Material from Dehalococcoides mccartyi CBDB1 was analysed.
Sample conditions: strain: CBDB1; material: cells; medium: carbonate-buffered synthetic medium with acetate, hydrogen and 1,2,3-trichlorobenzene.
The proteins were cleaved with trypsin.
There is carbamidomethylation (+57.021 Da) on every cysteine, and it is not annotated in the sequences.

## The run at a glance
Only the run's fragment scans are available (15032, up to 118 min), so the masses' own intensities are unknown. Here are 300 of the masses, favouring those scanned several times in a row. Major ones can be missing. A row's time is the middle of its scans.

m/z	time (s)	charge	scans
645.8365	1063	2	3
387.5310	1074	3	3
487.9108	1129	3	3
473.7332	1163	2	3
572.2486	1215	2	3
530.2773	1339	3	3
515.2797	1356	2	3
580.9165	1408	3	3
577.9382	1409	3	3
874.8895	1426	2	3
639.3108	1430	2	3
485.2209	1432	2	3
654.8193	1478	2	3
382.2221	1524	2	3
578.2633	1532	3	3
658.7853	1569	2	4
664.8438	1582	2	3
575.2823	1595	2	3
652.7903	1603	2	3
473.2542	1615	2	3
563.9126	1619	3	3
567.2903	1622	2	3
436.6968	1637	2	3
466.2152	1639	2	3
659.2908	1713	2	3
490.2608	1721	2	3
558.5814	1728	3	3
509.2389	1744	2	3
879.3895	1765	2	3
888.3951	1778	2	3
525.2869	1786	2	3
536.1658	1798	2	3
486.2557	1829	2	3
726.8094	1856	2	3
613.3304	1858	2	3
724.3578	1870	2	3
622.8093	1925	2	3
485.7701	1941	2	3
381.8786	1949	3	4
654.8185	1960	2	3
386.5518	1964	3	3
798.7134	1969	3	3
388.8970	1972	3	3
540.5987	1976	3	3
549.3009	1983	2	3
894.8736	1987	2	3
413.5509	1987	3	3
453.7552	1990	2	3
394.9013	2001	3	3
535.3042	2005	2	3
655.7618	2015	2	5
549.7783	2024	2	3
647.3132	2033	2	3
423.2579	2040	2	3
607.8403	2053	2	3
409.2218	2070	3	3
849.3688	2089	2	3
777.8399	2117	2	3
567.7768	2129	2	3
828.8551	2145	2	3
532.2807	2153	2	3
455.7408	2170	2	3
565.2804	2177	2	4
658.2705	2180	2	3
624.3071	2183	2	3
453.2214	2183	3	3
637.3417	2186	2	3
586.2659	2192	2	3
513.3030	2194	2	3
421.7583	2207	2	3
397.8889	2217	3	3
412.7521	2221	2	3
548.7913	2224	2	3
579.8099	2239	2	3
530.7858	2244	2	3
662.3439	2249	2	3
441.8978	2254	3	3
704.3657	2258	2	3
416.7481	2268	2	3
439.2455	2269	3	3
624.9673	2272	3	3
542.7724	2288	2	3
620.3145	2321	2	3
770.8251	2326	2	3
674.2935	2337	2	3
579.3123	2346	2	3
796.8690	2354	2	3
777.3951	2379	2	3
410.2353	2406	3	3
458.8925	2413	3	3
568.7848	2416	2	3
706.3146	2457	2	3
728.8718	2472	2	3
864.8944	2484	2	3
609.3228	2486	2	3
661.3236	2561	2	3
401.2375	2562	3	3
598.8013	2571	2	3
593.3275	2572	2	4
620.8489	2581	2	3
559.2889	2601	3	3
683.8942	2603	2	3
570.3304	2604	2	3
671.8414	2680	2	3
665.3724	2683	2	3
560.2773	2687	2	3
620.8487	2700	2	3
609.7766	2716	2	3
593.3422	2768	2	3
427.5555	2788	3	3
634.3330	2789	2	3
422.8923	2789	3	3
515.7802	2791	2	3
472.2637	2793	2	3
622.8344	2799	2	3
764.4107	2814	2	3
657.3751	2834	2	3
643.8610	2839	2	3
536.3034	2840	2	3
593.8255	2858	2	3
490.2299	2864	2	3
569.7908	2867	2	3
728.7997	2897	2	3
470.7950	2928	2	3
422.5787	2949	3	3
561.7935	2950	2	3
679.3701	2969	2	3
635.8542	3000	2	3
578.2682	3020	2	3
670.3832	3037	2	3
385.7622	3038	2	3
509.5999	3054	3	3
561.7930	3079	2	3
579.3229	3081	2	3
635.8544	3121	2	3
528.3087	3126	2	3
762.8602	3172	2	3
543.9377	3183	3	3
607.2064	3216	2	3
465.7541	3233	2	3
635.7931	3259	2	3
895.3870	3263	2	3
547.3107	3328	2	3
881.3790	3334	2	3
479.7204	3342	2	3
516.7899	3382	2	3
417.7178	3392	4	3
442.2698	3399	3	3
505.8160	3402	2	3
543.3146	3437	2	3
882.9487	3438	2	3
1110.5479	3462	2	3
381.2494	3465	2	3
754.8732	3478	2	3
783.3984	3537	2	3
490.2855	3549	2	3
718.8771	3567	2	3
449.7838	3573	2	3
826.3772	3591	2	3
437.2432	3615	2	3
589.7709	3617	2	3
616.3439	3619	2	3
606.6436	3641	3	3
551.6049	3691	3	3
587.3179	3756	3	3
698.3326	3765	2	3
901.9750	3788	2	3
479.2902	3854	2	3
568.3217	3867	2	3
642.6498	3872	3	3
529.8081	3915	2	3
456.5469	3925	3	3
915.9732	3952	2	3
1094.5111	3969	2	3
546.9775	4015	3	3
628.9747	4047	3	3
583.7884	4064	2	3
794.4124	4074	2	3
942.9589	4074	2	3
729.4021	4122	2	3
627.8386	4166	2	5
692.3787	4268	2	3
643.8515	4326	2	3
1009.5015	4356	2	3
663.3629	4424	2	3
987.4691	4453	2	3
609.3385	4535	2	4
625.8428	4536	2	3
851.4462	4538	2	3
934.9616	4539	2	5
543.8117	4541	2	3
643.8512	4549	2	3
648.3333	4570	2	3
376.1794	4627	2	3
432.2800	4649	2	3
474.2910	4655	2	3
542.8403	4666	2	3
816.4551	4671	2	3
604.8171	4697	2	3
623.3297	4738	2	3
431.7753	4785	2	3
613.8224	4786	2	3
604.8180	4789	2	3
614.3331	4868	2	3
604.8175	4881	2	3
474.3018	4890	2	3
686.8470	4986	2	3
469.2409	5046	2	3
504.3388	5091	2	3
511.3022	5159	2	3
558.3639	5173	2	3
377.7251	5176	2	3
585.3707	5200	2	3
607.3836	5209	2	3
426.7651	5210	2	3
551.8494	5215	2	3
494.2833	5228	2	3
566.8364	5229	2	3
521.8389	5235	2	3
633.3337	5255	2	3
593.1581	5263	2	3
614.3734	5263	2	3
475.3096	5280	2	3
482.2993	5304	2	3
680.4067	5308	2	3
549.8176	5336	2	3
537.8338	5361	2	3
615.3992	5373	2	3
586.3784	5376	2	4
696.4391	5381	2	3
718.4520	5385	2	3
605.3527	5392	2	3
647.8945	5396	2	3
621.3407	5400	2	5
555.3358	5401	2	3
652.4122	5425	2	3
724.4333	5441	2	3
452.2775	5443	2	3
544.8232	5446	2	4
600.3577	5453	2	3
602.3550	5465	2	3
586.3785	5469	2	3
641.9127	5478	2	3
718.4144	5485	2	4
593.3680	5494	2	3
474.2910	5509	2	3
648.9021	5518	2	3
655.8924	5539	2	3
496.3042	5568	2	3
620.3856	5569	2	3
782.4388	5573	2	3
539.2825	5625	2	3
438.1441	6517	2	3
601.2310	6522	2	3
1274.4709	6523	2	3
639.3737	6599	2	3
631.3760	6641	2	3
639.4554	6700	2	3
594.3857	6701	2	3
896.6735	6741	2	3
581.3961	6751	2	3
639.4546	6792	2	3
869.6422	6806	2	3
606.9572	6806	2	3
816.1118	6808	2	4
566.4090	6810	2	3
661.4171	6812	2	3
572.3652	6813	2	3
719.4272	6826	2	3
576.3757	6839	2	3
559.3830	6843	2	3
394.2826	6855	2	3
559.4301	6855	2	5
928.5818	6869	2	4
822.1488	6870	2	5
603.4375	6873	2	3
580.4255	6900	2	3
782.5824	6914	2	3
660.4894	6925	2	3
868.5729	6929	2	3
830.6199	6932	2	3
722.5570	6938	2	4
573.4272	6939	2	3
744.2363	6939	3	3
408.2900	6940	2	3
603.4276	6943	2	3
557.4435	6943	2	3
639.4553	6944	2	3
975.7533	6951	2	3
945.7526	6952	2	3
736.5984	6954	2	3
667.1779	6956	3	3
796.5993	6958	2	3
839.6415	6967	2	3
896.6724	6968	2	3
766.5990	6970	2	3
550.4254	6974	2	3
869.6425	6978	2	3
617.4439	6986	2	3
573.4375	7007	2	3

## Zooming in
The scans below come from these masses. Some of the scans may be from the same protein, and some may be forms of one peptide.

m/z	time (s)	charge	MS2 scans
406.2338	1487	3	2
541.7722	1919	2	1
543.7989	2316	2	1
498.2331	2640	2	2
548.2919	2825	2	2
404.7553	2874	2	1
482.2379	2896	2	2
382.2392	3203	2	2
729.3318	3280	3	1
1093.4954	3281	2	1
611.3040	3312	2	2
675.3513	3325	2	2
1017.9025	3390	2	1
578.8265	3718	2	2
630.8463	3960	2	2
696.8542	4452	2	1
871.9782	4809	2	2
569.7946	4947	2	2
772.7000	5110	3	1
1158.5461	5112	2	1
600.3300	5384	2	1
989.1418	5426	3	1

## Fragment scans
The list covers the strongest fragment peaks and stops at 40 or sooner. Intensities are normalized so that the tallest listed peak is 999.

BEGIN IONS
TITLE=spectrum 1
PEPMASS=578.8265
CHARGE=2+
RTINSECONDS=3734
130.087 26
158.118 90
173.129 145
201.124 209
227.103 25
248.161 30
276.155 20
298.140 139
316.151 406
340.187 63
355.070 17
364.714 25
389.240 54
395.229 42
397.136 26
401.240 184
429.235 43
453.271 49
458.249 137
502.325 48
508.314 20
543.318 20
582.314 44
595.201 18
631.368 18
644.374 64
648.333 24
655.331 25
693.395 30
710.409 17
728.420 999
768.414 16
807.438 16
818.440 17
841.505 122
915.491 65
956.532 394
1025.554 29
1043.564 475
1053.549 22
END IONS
Putative peptide: ISDIPEIIEK
How sure: confident
Source protein: [Fe] hydrogenase, HymB subunit (hymB, A0A916KM88)
What each peak is:
y1-NH3: 130.087
a2: 173.129
b2: 201.124
int. PE: 227.103
y2: 276.155
b3-H2O: 298.140
b3: 316.151
int. IPE: 340.187
y6++: 364.714
y3: 389.240
a4: 401.240
b4: 429.235
int. IPEI: 453.271
y4: 502.325
int. PEIIE: 582.314
y5: 631.368
b6: 655.331
y6-H2O: 710.409
y6: 728.420
b7: 768.414
y7: 841.505
y8: 956.532
y9-H2O: 1025.554
y9: 1043.564

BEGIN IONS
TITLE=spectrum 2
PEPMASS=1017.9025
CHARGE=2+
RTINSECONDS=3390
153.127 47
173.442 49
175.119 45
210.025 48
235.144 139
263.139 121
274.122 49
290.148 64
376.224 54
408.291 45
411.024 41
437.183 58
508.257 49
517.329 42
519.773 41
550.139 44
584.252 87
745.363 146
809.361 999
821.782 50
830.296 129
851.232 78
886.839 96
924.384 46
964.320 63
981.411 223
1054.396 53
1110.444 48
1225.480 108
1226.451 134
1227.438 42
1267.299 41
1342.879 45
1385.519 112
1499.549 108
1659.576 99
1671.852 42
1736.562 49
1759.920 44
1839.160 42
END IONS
Putative peptide: YVICNCDEGDPGAFM[Oxidation]DR
How sure: confident
Source protein: [Fe] hydrogenase, HymB subunit (hymB, A0A916KM88)
What each peak is:
y1: 175.119
a2: 235.144
b2: 263.139
int. IC: 274.122
y2: 290.148
b3: 376.224
y3: 437.183
int. CNCD: 550.139
y4: 584.252
y7-CH4SO: 745.363
y7: 809.361
y14-NH3++: 821.782
y14++: 830.296
y15++: 886.839
y8: 924.384
y9: 981.411
b8: 1054.396
y10: 1110.444
y11: 1225.480
b10: 1226.451
y12: 1385.519
y13: 1499.549
y14: 1659.576

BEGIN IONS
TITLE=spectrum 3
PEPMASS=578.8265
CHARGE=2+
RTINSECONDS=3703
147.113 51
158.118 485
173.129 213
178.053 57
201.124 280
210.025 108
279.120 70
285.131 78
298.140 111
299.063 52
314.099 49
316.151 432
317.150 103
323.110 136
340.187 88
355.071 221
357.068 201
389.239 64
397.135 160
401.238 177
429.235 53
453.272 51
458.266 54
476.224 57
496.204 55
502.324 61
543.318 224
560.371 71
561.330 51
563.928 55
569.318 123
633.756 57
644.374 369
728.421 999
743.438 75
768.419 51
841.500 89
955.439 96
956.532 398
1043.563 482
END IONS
Same precursor as scan 1. Shared peaks include scan 1's b4, b7, y3, y4, y6, y7, y8 and y9.
Putative peptide: ISDIPEIIEK
How sure: confident
Source protein: [Fe] hydrogenase, HymB subunit (hymB, A0A916KM88)
What each peak is:
y1: 147.113
a2: 173.129
b2: 201.124
b3-H2O: 298.140
b3: 316.151
int. IPE: 340.187
y3: 389.239
a4: 401.238
b4: 429.235
int. IPEI: 453.272
y4: 502.324
y6: 728.421
b7: 768.419
y7: 841.500
y8: 956.532
y9: 1043.563

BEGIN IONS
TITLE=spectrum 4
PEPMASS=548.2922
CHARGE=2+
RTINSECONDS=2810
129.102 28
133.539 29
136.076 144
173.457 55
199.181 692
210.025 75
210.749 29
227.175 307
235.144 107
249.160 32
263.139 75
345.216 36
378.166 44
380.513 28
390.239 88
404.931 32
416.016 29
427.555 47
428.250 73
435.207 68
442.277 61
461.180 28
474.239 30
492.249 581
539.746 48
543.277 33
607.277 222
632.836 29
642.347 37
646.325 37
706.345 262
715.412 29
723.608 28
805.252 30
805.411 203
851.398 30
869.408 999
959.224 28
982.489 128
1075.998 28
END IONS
Putative peptide: LLYVDPM[Oxidation]TK
How sure: confident
Source protein: [Fe] hydrogenase, HymB subunit (hymB, A0A916KM88)
What each peak is:
y1-H2O: 129.102
Imm-Y: 136.076
a2: 199.181
b2: 227.175
int. YV-CO: 235.144
int. YV: 263.139
y3-NH3: 378.166
b3: 390.239
y4-CH4SO: 428.250
y7++: 435.207
y4-H2O: 474.239
y4: 492.249
y5-CH4SO: 543.277
y5: 607.277
y6-CH4SO: 642.347
y6: 706.345
y7-CH4SO: 805.411
y7-H2O: 851.398
y7: 869.408
y8: 982.489

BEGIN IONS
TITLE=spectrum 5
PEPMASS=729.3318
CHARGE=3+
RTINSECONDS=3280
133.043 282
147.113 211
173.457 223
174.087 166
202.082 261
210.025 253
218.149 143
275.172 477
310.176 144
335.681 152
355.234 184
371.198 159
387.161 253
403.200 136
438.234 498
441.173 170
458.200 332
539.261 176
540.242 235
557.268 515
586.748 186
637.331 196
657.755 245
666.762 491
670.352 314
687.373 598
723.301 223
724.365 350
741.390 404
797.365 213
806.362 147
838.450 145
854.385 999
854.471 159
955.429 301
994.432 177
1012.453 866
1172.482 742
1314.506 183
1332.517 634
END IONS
Putative peptide: NSGQAVIAICCGTGCQAYGAK
How sure: confident
Source protein: [Fe] hydrogenase, HymB subunit (hymB, A0A916KM88)
What each peak is:
Imm-C(cam): 133.043
y1: 147.113
a2: 174.087
b2: 202.082
y2: 218.149
y3: 275.172
int. AVIA: 355.234
b4: 387.161
y4: 438.234
b5-NH3: 441.173
b5: 458.200
b6-H2O: 539.261
b6-NH3: 540.242
b6: 557.268
y11++: 586.748
y6: 637.331
y12-H2O++: 657.755
y12++: 666.762
b7: 670.352
y13++: 723.301
b8-NH3: 724.365
b8: 741.390
y7: 797.365
y15-H2O++: 806.362
y8: 854.385
b9: 854.471
y9: 955.429
y10-H2O: 994.432
y10: 1012.453
y11: 1172.482
y12-H2O: 1314.506
y12: 1332.517

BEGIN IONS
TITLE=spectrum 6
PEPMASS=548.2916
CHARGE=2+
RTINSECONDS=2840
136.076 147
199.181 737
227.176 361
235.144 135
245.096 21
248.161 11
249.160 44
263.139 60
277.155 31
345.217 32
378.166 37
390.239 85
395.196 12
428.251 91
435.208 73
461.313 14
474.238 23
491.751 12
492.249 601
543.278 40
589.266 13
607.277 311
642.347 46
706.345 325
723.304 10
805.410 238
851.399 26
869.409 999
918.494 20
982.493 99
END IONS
Same precursor as scan 4. Recurring here: scan 4's b2, b3, y4, y5, y6, y7, y7++ and y8.
Putative peptide: LLYVDPM[Oxidation]TK
How sure: confident
Source protein: [Fe] hydrogenase, HymB subunit (hymB, A0A916KM88)
What each peak is:
Imm-Y: 136.076
a2: 199.181
b2: 227.176
int. YV-CO: 235.144
int. PM[Oxidation]: 245.096
y2: 248.161
int. LY-CO: 249.160
int. YV: 263.139
int. LY: 277.155
y3-NH3: 378.166
b3: 390.239
y3: 395.196
y4-CH4SO: 428.251
y7++: 435.208
y4-H2O: 474.238
y8++: 491.751
y4: 492.249
y5-CH4SO: 543.278
y5-H2O: 589.266
y5: 607.277
y6-CH4SO: 642.347
y6: 706.345
y7-CH4SO: 805.410
y7-H2O: 851.399
y7: 869.409
y8-CH4SO: 918.494
y8: 982.493

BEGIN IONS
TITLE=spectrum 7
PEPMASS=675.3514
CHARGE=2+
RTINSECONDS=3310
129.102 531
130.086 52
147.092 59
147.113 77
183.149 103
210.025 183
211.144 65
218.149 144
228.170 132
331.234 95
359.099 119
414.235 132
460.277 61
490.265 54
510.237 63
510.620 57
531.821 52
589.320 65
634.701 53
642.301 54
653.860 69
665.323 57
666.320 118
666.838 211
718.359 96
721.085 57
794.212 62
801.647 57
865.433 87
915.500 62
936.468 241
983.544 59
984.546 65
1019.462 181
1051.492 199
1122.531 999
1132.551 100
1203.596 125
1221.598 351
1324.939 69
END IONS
Putative peptide: KVADAFEEELAK
How sure: confident
Source protein: [Fe] hydrogenase, HymB subunit (hymB, A0A916KM88)
What each peak is:
y1-H2O: 129.102
y1-NH3: 130.086
y1: 147.113
b2-NH3: 211.144
y2: 218.149
b2: 228.170
y3: 331.234
b4: 414.235
y4: 460.277
b9++: 510.237
y5: 589.320
prec-NH3++: 666.838
y6: 718.359
y7: 865.433
y8: 936.468
b9: 1019.462
y9: 1051.492
y10: 1122.531
b10: 1132.551
b11: 1203.596
y11: 1221.598

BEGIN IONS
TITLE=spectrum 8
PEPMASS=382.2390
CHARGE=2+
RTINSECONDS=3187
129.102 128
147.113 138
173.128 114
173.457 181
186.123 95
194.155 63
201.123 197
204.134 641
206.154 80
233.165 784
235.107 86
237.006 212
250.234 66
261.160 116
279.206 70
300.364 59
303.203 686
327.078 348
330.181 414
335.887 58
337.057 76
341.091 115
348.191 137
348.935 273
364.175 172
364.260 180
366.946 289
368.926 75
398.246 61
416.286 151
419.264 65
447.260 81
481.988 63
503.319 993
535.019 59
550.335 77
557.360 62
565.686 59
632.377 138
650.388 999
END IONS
Putative peptide: IFSLVGK
How sure: confident
Source protein: [Fe] hydrogenase, HymB subunit (hymB, A0A916KM88)
What each peak is:
y1-H2O: 129.102
y1: 147.113
int. SL-CO: 173.128
y2-H2O: 186.123
int. SL: 201.123
y2: 204.134
a2: 233.165
int. FS: 235.107
b2: 261.160
y3: 303.203
b3-H2O: 330.181
b3: 348.191
y4: 416.286
int. FSLV: 447.260
y5: 503.319
y6-H2O: 632.377
y6: 650.388

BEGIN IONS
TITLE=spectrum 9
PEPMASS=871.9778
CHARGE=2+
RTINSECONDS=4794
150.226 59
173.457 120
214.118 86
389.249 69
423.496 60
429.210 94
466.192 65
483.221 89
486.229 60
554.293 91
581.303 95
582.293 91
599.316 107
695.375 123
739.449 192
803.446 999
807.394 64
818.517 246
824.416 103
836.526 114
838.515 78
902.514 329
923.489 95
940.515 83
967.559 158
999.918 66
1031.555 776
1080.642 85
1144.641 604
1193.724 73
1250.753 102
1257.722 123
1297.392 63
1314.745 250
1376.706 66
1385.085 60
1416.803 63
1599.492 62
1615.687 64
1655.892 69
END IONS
Putative peptide: VNNTGLIEVPM[Oxidation]GITLR
How sure: confident
Source protein: [Fe] hydrogenase, HymB subunit (hymB, A0A916KM88)
What each peak is:
b2: 214.118
y3: 389.249
b4: 429.210
b5: 486.229
b6-H2O: 581.303
b6-NH3: 582.293
b6: 599.316
b7-NH3: 695.375
y7-CH4SO: 739.449
y7: 803.446
b8-NH3: 824.416
y8-CH4SO: 838.515
y8: 902.514
b9-NH3: 923.489
b9: 940.515
y9-CH4SO: 967.559
y9: 1031.555
y10-CH4SO: 1080.642
y10: 1144.641
y11-CH4SO: 1193.724
y12-CH4SO: 1250.753
y11: 1257.722
y12: 1314.745

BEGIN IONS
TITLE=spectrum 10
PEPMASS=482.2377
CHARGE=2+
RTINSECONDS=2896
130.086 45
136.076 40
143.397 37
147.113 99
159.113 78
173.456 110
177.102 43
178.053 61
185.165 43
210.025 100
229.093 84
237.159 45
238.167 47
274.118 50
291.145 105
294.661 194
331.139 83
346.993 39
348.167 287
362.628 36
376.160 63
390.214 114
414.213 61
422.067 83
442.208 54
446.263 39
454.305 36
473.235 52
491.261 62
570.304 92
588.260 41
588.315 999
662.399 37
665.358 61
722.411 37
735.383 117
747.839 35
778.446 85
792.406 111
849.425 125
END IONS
Putative peptide: GGGGFPTGWK
How sure: confident
Source protein: [Fe] hydrogenase, HymB subunit (hymB, A0A916KM88)
What each peak is:
y1-NH3: 130.086
y1: 147.113
b4: 229.093
y5++: 294.661
a5: 348.167
b5: 376.160
y3: 390.214
int. PTGW: 442.208
prec-H2O++: 473.235
y4: 491.261
y5-H2O: 570.304
y5: 588.315
y6: 735.383
y7: 792.406
y8: 849.425

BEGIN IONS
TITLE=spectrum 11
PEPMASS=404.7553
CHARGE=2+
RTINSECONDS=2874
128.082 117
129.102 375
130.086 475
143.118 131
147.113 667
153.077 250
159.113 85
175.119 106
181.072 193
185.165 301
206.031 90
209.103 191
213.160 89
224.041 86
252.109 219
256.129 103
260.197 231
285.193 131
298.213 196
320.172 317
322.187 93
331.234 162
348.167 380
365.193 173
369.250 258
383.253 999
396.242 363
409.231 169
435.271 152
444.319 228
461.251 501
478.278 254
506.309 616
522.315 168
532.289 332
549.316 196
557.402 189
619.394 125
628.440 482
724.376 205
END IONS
Putative peptide: [Carbamyl]-HALLAIK
How sure: fairly confident
Source protein: [Fe] hydrogenase, HymB subunit (hymB, A0A916KM88)
What each peak is:
y1-H2O: 129.102
y1-NH3: 130.086
y1: 147.113
a1: 153.077
b1: 181.072
b2: 252.109
y2: 260.197
int. ALL: 298.213
y3: 331.234
b3: 365.193
int. ALLA: 369.250
prec-NH3++: 396.242
y4: 444.319
b4: 478.278
b5: 549.316
y5: 557.402
y6: 628.440

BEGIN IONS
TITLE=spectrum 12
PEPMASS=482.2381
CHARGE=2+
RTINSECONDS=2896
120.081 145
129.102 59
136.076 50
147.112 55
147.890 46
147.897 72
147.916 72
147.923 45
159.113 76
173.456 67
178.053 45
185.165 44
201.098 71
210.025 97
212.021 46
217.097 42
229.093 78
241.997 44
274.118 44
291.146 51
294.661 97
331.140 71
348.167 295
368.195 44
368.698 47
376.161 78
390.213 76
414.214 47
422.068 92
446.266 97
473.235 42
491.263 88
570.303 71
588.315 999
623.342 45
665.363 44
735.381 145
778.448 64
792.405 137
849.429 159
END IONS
The same precursor as scan 10 and at about the same time. The peaks in common include that scan's y1, y3, y4, y5, y5++, y6, y7 and y8.
Putative peptide: GGGGFPTGWK
How sure: confident
Source protein: [Fe] hydrogenase, HymB subunit (hymB, A0A916KM88)
What each peak is:
Imm-F: 120.081
y1-H2O: 129.102
y1: 147.112
a4: 201.098
b4: 229.093
y5++: 294.661
a5: 348.167
y6++: 368.195
b5: 376.161
y3: 390.213
prec-H2O++: 473.235
y4: 491.263
y5-H2O: 570.303
y5: 588.315
y6: 735.381
y7: 792.405
y8: 849.429

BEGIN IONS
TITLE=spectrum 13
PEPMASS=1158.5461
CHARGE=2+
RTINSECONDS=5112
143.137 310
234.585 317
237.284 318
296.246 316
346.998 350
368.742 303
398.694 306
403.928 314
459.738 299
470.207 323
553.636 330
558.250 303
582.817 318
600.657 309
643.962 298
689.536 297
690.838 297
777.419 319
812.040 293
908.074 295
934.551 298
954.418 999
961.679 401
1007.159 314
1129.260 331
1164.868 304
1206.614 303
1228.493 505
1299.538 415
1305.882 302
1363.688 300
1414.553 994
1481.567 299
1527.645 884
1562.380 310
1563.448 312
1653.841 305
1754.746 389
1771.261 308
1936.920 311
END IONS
Putative peptide: ALITYNIIDANCPGCGLCYK
How sure: fairly confident
Source protein: [Fe] hydrogenase, HymB subunit (hymB, A0A916KM88)
What each peak is:
y3: 470.207
y8: 954.418
y10: 1228.493
y11: 1299.538
y12: 1414.553
y13: 1527.645
y15: 1754.746

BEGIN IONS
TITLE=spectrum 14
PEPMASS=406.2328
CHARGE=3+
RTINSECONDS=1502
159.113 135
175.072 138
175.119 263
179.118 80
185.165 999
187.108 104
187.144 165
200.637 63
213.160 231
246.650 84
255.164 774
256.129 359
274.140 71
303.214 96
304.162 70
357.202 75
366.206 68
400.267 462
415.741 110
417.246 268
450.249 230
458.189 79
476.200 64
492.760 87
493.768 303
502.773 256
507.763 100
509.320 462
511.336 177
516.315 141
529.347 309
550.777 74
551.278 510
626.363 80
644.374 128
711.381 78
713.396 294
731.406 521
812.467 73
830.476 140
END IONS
Putative peptide: TIKNNEVIER isolated at M+1
How sure: tentative
Source protein: [Fe] hydrogenase, HymB subunit (hymB, A0A916KM88), if the peptide is right
What each peak is:
y1: 175.119
a2: 187.144
y2: 304.162
y3: 417.246
y8-NH3++: 492.760
y4: 516.315

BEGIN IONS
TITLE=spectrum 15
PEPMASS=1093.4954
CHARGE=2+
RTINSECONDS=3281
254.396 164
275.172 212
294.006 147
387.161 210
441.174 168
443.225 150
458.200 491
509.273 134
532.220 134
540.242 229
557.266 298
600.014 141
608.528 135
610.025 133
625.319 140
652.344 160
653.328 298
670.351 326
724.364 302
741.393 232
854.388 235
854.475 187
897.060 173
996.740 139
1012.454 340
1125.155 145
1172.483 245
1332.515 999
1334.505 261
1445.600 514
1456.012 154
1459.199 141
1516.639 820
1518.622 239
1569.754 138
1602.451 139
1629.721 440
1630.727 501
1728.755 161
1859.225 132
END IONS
The same neutral mass as scan 5, at another charge and at about the same time. Recurring here: that scan's b7, b8, b9, y3, y8, y10, y11 and y12.
Putative peptide: NSGQAVIAICCGTGCQAYGAK
How sure: confident
Source protein: [Fe] hydrogenase, HymB subunit (hymB, A0A916KM88)
What each peak is:
y3: 275.172
b4: 387.161
b5-NH3: 441.174
b5: 458.200
y5: 509.273
b6-NH3: 540.242
b6: 557.266
b7-H2O: 652.344
b7-NH3: 653.328
b7: 670.351
b8-NH3: 724.364
b8: 741.393
y8: 854.388
b9: 854.475
y10: 1012.454
y11: 1172.483
y12: 1332.515
y13: 1445.600
y14: 1516.639
y15: 1629.721
y15 isotope: 1630.727

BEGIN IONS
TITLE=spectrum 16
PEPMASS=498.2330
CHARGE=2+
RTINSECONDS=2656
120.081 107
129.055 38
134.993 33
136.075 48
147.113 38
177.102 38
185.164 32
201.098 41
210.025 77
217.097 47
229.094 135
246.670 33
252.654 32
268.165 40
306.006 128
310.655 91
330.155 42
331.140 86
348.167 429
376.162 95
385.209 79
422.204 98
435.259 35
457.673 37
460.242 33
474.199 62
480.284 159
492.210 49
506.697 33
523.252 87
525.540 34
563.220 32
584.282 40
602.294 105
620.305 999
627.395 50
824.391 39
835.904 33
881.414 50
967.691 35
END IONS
Relative to scan 12, the neutral mass is about 31.99 Da heavier. The peaks in common include scan 12's b4, b5 and y1. Moved by the same mass, divided by the ion's charge: that scan's y3 to 422.204, y4 to 523.252, y5 to 620.305, y5++ to 310.655, y7 to 824.391.
Putative peptide: GGGGFPTGW[Dioxidation]K
How sure: fairly confident
Source protein: [Fe] hydrogenase, HymB subunit (hymB, A0A916KM88)
What each peak is:
Imm-F: 120.081
y1: 147.113
a4: 201.098
b4: 229.094
y5++: 310.655
a5: 348.167
b5: 376.162
y3: 422.204
int. PTGW[Dioxidation]: 474.199
y4: 523.252
y5-H2O: 602.294
y5: 620.305
y7: 824.391
y8: 881.414

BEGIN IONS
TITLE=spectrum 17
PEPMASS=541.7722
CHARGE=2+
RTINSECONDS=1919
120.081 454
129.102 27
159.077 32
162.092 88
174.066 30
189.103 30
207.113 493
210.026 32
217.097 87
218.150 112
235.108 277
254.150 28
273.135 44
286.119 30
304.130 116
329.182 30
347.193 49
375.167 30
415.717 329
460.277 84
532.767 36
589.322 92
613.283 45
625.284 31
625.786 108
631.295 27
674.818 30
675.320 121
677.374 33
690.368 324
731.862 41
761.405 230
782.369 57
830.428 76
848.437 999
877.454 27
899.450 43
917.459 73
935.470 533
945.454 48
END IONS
Putative peptide: FSSATELEAK
How sure: confident
Source protein: [Fe] hydrogenase, HymB subunit (hymB, A0A916KM88)
What each peak is:
Imm-F: 120.081
y1-H2O: 129.102
int. SA: 159.077
a2: 207.113
b2-H2O: 217.097
y2: 218.150
b2: 235.108
b3-H2O: 304.130
y3-H2O: 329.182
y3: 347.193
b4-H2O: 375.167
y8-H2O++: 415.717
y4: 460.277
prec-H2O++: 532.767
y5: 589.322
y6: 690.368
y7: 761.405
y8-H2O: 830.428
y8: 848.437
y9-H2O: 917.459
y9: 935.470

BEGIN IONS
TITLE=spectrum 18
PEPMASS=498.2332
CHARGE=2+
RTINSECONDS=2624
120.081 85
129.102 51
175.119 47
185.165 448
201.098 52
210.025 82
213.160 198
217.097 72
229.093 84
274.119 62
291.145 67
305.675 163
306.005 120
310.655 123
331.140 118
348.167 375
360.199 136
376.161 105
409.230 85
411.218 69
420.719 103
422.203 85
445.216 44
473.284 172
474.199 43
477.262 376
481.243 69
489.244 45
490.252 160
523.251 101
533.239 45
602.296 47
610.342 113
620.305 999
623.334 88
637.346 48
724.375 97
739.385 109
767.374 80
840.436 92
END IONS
Putative peptide: GGGGFPTGW[Dioxidation]K
How sure: tentative
Source protein: [Fe] hydrogenase, HymB subunit (hymB, A0A916KM88), if the peptide is right
What each peak is:
Imm-F: 120.081
y1-H2O: 129.102
a4: 201.098
b4: 229.093
y5++: 310.655
a5: 348.167
b5: 376.161
y3: 422.203
int. PTGW[Dioxidation]: 474.199
y4: 523.251
y5-H2O: 602.296
y5: 620.305
y6: 767.374

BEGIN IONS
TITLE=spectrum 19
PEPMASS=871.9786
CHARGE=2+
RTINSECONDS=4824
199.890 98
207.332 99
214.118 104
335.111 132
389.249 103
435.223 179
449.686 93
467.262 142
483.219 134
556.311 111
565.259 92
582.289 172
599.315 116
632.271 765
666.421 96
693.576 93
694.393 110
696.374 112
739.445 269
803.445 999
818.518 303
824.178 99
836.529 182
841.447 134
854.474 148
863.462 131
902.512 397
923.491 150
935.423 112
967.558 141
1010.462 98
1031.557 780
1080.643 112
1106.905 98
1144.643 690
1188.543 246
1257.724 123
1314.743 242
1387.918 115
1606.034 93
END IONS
Same precursor as scan 9. Shared peaks include that scan's b6, y3, y7, y8, y9, y10, y11 and y12.
Putative peptide: VNNTGLIEVPM[Oxidation]GITLR
How sure: confident
Source protein: [Fe] hydrogenase, HymB subunit (hymB, A0A916KM88)
What each peak is:
b2: 214.118
y3: 389.249
b6-NH3: 582.289
b6: 599.315
b7-H2O: 694.393
y7-CH4SO: 739.445
y7: 803.445
b8: 841.447
prec-NH3++: 863.462
y8: 902.512
b9-NH3: 923.491
y9-CH4SO: 967.558
y9: 1031.557
y10-CH4SO: 1080.643
y10: 1144.643
y11: 1257.724
y12: 1314.743

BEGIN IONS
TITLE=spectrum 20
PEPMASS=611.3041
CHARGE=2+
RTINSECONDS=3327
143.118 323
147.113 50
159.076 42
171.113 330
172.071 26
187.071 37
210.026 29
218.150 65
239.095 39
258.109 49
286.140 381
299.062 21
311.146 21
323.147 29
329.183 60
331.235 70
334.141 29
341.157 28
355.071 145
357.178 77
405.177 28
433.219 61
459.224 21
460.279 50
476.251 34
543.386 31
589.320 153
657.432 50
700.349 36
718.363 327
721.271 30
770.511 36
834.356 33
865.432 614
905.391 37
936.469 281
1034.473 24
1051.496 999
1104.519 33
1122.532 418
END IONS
Relative to scan 7, the neutral mass is about 128.09 Da lighter. Shared peaks include scan 7's y3, y4, y5, y6, y7, y8, y9 and y10. Shifted by that mass: that scan's b4 to 286.140 (b3 here).
Putative peptide: VADAFEEELAK
How sure: confident
Source protein: [Fe] hydrogenase, HymB subunit (hymB, A0A916KM88)
What each peak is:
a2: 143.118
y1: 147.113
int. AD-CO: 159.076
b2: 171.113
int. AD: 187.071
y2: 218.150
int. ADA: 258.109
b3: 286.140
a4: 329.183
y3: 331.235
int. DAF: 334.141
b4: 357.178
int. ADAF: 405.177
y7++: 433.219
y4: 460.279
y5: 589.320
y6-H2O: 700.349
y6: 718.363
y7: 865.432
y8: 936.469
y9-NH3: 1034.473
y9: 1051.496
y10-H2O: 1104.519
y10: 1122.532

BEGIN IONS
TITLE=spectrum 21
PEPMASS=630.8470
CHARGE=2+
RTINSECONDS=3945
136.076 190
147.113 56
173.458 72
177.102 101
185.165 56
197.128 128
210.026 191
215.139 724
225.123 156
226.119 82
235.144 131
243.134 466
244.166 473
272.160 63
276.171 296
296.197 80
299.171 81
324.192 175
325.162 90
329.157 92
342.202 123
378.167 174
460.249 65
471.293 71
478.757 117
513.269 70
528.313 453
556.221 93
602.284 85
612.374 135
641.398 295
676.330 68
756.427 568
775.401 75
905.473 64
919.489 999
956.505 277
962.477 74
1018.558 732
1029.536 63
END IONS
Putative peptide: EIVYDIGGGIPK
How sure: confident
Source protein: [Fe] hydrogenase, HymB subunit (hymB, A0A916KM88)
What each peak is:
Imm-Y: 136.076
y1: 147.113
a2: 215.139
b2-H2O: 225.123
b2: 243.134
y2: 244.166
b3-H2O: 324.192
b3: 342.202
int. VYD: 378.167
y9++: 460.249
y5: 471.293
y6: 528.313
b5-H2O: 602.284
y7: 641.398
y8: 756.427
y9: 919.489
y10: 1018.558

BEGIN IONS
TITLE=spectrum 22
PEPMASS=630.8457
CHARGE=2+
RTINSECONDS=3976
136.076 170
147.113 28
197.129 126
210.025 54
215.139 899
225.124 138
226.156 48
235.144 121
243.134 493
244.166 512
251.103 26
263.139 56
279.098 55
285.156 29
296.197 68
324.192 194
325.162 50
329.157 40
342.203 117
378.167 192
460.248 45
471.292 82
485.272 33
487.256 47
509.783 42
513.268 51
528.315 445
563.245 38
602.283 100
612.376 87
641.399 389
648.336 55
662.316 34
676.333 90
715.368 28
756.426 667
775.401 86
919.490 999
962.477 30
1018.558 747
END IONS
Same precursor as scan 21. Recurring here: scan 21's y2, y5, y6, y7, y8, y9, y9++ and y10.
Putative peptide: EIVYDIGGGIPK
How sure: confident
Source protein: [Fe] hydrogenase, HymB subunit (hymB, A0A916KM88)
What each peak is:
Imm-Y: 136.076
y1: 147.113
a2: 215.139
b2-H2O: 225.124
y2-H2O: 226.156
int. VY-CO: 235.144
b2: 243.134
y2: 244.166
int. YD-CO: 251.103
int. VY: 263.139
int. YD: 279.098
int. IGGG: 285.156
b3-H2O: 324.192
b3: 342.203
int. VYD: 378.167
y9++: 460.248
y5: 471.292
b4-H2O: 487.256
y10++: 509.783
y6: 528.315
b5-H2O: 602.283
y7: 641.399
b6-H2O: 715.368
y8: 756.426
y9: 919.490
y10: 1018.558

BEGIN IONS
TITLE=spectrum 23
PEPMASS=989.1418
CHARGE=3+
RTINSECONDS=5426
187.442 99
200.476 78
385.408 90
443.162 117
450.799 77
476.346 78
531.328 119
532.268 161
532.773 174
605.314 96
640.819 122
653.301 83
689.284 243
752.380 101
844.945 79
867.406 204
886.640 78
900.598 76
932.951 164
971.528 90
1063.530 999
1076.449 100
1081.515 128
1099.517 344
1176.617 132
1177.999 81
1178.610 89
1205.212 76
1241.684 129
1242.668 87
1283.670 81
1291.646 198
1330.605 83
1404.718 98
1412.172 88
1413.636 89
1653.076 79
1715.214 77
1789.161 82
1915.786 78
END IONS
Putative peptide: AIQTGGPSGGCLPESM[Oxidation]LDLPVDFDELTK isolated at M+2
How sure: fairly confident
Source protein: [Fe] hydrogenase, HymB subunit (hymB, A0A916KM88)
What each peak is:
y9++: 532.268
y9++ isotope: 532.773
y5: 605.314
int. PESM[Oxidation]LD: 689.284
y6: 752.380
y7: 867.406
y16++: 932.951
y9: 1063.530
b12-H2O: 1081.515
b12: 1099.517
y10: 1176.617
y11: 1291.646
y12: 1404.718

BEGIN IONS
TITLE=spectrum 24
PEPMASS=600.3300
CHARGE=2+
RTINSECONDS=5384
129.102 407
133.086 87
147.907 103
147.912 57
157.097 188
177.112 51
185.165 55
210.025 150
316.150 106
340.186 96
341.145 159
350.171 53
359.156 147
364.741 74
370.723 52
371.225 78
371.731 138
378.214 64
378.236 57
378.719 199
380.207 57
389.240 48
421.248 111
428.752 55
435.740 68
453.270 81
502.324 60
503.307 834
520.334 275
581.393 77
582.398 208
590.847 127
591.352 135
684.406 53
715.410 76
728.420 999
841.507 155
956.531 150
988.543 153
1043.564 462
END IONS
Compared with scan 1, this peptide measures about 43.01 Da heavier. The peaks in common include that scan's y3, y4, y6, y7, y8 and y9. Shifted by that mass: that scan's b3 to 359.156.
Putative peptide: [Carbamyl]-ISDIPEIIEK
How sure: fairly confident
Source protein: [Fe] hydrogenase, HymB subunit (hymB, A0A916KM88)
What each peak is:
a1: 129.102
b1: 157.097
int. SDI: 316.150
int. IPE: 340.186
b3-H2O: 341.145
b3: 359.156
y3: 389.240
int. IPEI: 453.270
y4: 502.324
y6: 728.420
y7: 841.507
y8: 956.531
y9: 1043.564

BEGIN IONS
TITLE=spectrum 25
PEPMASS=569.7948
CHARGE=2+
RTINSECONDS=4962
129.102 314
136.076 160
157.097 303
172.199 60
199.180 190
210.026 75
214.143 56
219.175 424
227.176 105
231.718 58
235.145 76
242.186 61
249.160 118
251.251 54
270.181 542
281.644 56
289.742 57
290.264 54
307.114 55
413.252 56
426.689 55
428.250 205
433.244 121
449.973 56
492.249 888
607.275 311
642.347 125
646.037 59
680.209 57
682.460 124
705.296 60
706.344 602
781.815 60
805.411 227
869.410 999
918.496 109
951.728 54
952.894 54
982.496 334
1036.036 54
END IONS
Compared with scan 4, this peptide measures about 43.01 Da heavier. The peaks in common include that scan's y4, y5, y6, y7 and y8. Moved by the same mass: scan 4's b2 to 270.181, b3 to 433.244.
Putative peptide: [Carbamyl]-LLYVDPM[Oxidation]TK
How sure: fairly confident
Source protein: [Fe] hydrogenase, HymB subunit (hymB, A0A916KM88)
What each peak is:
a1: 129.102
Imm-Y: 136.076
b1: 157.097
a2: 242.186
b2: 270.181
y4-CH4SO: 428.250
b3: 433.244
y4: 492.249
y5: 607.275
y6-CH4SO: 642.347
y6: 706.344
y7-CH4SO: 805.411
y7: 869.410
y8-CH4SO: 918.496
y8: 982.496

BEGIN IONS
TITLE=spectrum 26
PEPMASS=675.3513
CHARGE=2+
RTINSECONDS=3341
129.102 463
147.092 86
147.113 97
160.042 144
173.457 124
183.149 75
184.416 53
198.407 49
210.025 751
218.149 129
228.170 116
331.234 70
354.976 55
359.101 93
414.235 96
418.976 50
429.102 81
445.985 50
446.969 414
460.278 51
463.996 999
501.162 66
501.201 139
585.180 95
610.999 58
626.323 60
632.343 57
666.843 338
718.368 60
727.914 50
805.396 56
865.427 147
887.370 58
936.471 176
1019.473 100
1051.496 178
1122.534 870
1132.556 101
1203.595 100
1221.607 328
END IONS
The same precursor as scan 7. Shared peaks include that scan's y3, y4, y6, y7, y8, y9, y10 and y11.
Putative peptide: KVADAFEEELAK
How sure: confident
Source protein: [Fe] hydrogenase, HymB subunit (hymB, A0A916KM88)
What each peak is:
y1-H2O: 129.102
y1: 147.113
y2: 218.149
b2: 228.170
y3: 331.234
b4: 414.235
y4: 460.278
b6: 632.343
prec-NH3++: 666.843
y6: 718.368
y7: 865.427
y8: 936.471
b9: 1019.473
y9: 1051.496
y10: 1122.534
b10: 1132.556
b11: 1203.595
y11: 1221.607

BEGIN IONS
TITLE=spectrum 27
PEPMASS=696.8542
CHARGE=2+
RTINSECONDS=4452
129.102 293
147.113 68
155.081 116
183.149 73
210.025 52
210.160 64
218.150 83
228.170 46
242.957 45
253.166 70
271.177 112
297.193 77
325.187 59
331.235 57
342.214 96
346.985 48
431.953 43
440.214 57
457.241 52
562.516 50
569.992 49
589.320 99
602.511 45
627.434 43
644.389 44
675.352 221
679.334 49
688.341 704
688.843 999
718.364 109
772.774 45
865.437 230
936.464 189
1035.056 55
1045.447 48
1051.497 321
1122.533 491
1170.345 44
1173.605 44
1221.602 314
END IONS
Compared with scan 7, the neutral mass is about 43.01 Da heavier. Recurring here: scan 7's y3, y5, y6, y7, y8, y9, y10 and y11. Moved by the same mass: scan 7's b2 to 271.177, b4 to 457.241.
Putative peptide: [Carbamyl]-KVADAFEEELAK
How sure: fairly confident
Source protein: [Fe] hydrogenase, HymB subunit (hymB, A0A916KM88)
What each peak is:
y1-H2O: 129.102
y1: 147.113
y2: 218.150
b2-H2O: 253.166
b2: 271.177
b3-NH3: 325.187
y3: 331.235
b3: 342.214
b4-NH3: 440.214
b4: 457.241
y5: 589.320
b6: 675.352
prec-NH3++: 688.341
prec-NH3++ isotope: 688.843
y6: 718.364
y7: 865.437
y8: 936.464
b9-NH3: 1045.447
y9: 1051.497
y10: 1122.533
y11: 1221.602

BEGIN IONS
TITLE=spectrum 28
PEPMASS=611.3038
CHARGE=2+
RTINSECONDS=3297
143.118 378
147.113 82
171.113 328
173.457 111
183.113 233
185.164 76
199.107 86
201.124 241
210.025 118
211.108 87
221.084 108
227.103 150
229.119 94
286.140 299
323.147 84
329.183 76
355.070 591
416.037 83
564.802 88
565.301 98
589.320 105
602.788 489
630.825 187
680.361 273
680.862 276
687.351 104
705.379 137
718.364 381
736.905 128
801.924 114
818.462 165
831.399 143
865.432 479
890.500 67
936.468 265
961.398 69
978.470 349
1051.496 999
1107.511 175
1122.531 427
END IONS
The same precursor as scan 20. Recurring here: scan 20's b3, y1, y5, y6, y7, y8, y9 and y10.
Putative peptide: VADAFEEELAK
How sure: confident
Source protein: [Fe] hydrogenase, HymB subunit (hymB, A0A916KM88)
What each peak is:
a2: 143.118
y1: 147.113
b2: 171.113
y2-NH3: 201.124
b3: 286.140
y5: 589.320
prec-NH3++: 602.788
y6: 718.364
y7: 865.432
y8: 936.468
y9: 1051.496
y10: 1122.531

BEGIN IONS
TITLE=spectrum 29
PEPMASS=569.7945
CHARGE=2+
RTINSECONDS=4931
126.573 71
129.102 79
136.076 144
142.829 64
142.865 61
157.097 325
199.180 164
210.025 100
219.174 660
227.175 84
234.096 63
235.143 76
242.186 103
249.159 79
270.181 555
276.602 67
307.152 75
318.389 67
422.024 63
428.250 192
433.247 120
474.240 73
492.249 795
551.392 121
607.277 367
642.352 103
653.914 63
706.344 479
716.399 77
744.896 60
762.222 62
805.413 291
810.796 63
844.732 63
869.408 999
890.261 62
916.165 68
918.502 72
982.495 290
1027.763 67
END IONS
The same precursor as scan 25. The peaks in common include that scan's b1, b2, b3, y4, y5, y6, y7 and y8.
Putative peptide: [Carbamyl]-LLYVDPM[Oxidation]TK
How sure: fairly confident
Source protein: [Fe] hydrogenase, HymB subunit (hymB, A0A916KM88)
What each peak is:
a1: 129.102
Imm-Y: 136.076
b1: 157.097
a2: 242.186
b2: 270.181
y4-CH4SO: 428.250
b3: 433.247
y4-H2O: 474.240
y4: 492.249
y5: 607.277
y6: 706.344
y7-CH4SO: 805.413
y7: 869.408
y8: 982.495

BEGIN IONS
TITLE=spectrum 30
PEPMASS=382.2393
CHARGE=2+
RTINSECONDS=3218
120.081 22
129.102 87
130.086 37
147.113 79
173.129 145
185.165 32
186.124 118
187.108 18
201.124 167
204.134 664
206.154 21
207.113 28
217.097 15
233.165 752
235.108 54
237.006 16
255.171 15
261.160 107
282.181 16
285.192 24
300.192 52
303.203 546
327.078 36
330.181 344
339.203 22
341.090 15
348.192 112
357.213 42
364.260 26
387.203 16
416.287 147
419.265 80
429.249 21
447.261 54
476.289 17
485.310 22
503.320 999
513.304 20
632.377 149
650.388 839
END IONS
Same precursor as scan 8. Recurring here: scan 8's b2, b3, y1, y2, y3, y4, y5 and y6.
Putative peptide: IFSLVGK
How sure: confident
Source protein: [Fe] hydrogenase, HymB subunit (hymB, A0A916KM88)
What each peak is:
Imm-F: 120.081
y1-H2O: 129.102
y1-NH3: 130.086
y1: 147.113
int. SL-CO: 173.129
y2-H2O: 186.124
y2-NH3: 187.108
int. SL: 201.124
y2: 204.134
int. FS-CO: 207.113
int. FS-H2O: 217.097
a2: 233.165
int. FS: 235.108
b2: 261.160
int. SLV-H2O: 282.181
y3-H2O: 285.192
int. SLV: 300.192
y3: 303.203
b3-H2O: 330.181
b3: 348.192
int. SLVG: 357.213
y4: 416.287
int. FSLV: 447.261
y5-H2O: 485.310
y5: 503.320
y6-H2O: 632.377
y6: 650.388

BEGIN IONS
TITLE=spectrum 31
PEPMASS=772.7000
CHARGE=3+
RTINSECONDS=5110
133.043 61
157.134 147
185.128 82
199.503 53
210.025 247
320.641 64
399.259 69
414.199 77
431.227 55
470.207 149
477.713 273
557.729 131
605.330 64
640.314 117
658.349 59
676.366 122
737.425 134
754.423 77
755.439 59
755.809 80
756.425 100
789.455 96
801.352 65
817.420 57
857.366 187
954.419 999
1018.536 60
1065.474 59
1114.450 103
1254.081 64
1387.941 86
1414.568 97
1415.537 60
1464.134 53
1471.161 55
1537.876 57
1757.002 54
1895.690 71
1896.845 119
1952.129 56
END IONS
Same neutral mass as scan 13, at another charge and at about the same time. Shared peaks include that scan's y3, y8 and y12.
Putative peptide: ALITYNIIDANCPGCGLCYK
How sure: confident
Source protein: [Fe] hydrogenase, HymB subunit (hymB, A0A916KM88)
What each peak is:
Imm-C(cam): 133.043
a2: 157.134
b2: 185.128
b4: 399.259
int. IDAN: 414.199
y3: 470.207
y8++: 477.713
y9++: 557.729
y5: 640.314
b6: 676.366
y13-NH3++: 755.809
b7: 789.455
y7: 857.366
y8: 954.419
y9: 1114.450
y12: 1414.568

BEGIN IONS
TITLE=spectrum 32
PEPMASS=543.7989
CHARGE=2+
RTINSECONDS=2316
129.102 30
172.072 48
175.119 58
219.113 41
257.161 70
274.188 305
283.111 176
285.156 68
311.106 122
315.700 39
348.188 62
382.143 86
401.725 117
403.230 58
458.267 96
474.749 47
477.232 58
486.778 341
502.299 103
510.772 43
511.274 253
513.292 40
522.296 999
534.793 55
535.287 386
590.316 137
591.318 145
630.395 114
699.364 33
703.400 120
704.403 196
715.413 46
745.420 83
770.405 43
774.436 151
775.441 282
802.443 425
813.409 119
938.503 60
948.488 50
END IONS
Putative peptide: [Carbamyl]-AGLGDKVEVR
How sure: fairly confident
Source protein: [Fe] hydrogenase, HymB subunit (hymB, A0A916KM88)
What each peak is:
b2: 172.072
y1: 175.119
a3: 257.161
y2: 274.188
b3: 285.156
y5++: 315.700
y7++: 401.725
y3: 403.230
y8++: 458.267
y9++: 486.778
y4: 502.299
prec-H2O++: 534.793
prec-NH3++: 535.287
y5: 630.395
y6: 745.420
y7: 802.443
b8: 813.409

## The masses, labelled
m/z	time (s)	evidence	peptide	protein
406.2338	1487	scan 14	TIKNNEVIER isolated at M+1 (uncertain)	hymB, if the peptide is right
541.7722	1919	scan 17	FSSATELEAK	hymB
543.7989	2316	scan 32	[Carbamyl]-AGLGDKVEVR	hymB
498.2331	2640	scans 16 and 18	GGGGFPTGW[Dioxidation]K	hymB
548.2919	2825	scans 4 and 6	LLYVDPM[Oxidation]TK	hymB
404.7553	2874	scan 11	[Carbamyl]-HALLAIK	hymB
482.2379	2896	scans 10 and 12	GGGGFPTGWK	hymB
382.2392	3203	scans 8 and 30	IFSLVGK	hymB
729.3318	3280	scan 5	NSGQAVIAICCGTGCQAYGAK	hymB
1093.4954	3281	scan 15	NSGQAVIAICCGTGCQAYGAK	hymB
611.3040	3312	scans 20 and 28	VADAFEEELAK	hymB
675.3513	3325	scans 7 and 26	KVADAFEEELAK	hymB
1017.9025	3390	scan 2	YVICNCDEGDPGAFM[Oxidation]DR	hymB
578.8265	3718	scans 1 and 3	ISDIPEIIEK	hymB
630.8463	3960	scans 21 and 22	EIVYDIGGGIPK	hymB
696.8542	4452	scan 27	[Carbamyl]-KVADAFEEELAK	hymB
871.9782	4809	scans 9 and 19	VNNTGLIEVPM[Oxidation]GITLR	hymB
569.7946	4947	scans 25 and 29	[Carbamyl]-LLYVDPM[Oxidation]TK	hymB
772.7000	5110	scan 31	ALITYNIIDANCPGCGLCYK	hymB
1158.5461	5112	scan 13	ALITYNIIDANCPGCGLCYK	hymB
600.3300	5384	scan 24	[Carbamyl]-ISDIPEIIEK	hymB
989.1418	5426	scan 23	AIQTGGPSGGCLPESM[Oxidation]LDLPVDFDELTK isolated at M+2	hymB

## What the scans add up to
- Scans 1, 2, 3, 4, 5, 6, 7, 8, 9, 10, 11, 12, 13, 15, 16, 17, 19, 20, 21, 22, 23, 24, 25, 26, 27, 28, 29, 30, 31 and 32: 15 peptides of [Fe] hydrogenase, HymB subunit (hymB, A0A916KM88). These scans cover residues 9-18, 27-69, 97-106, 117-125, 193-202, 215-231, 271-277, 378-412, 418-445 and 563-582 of its 623 residues. Scans 14 and 18 may belong here too.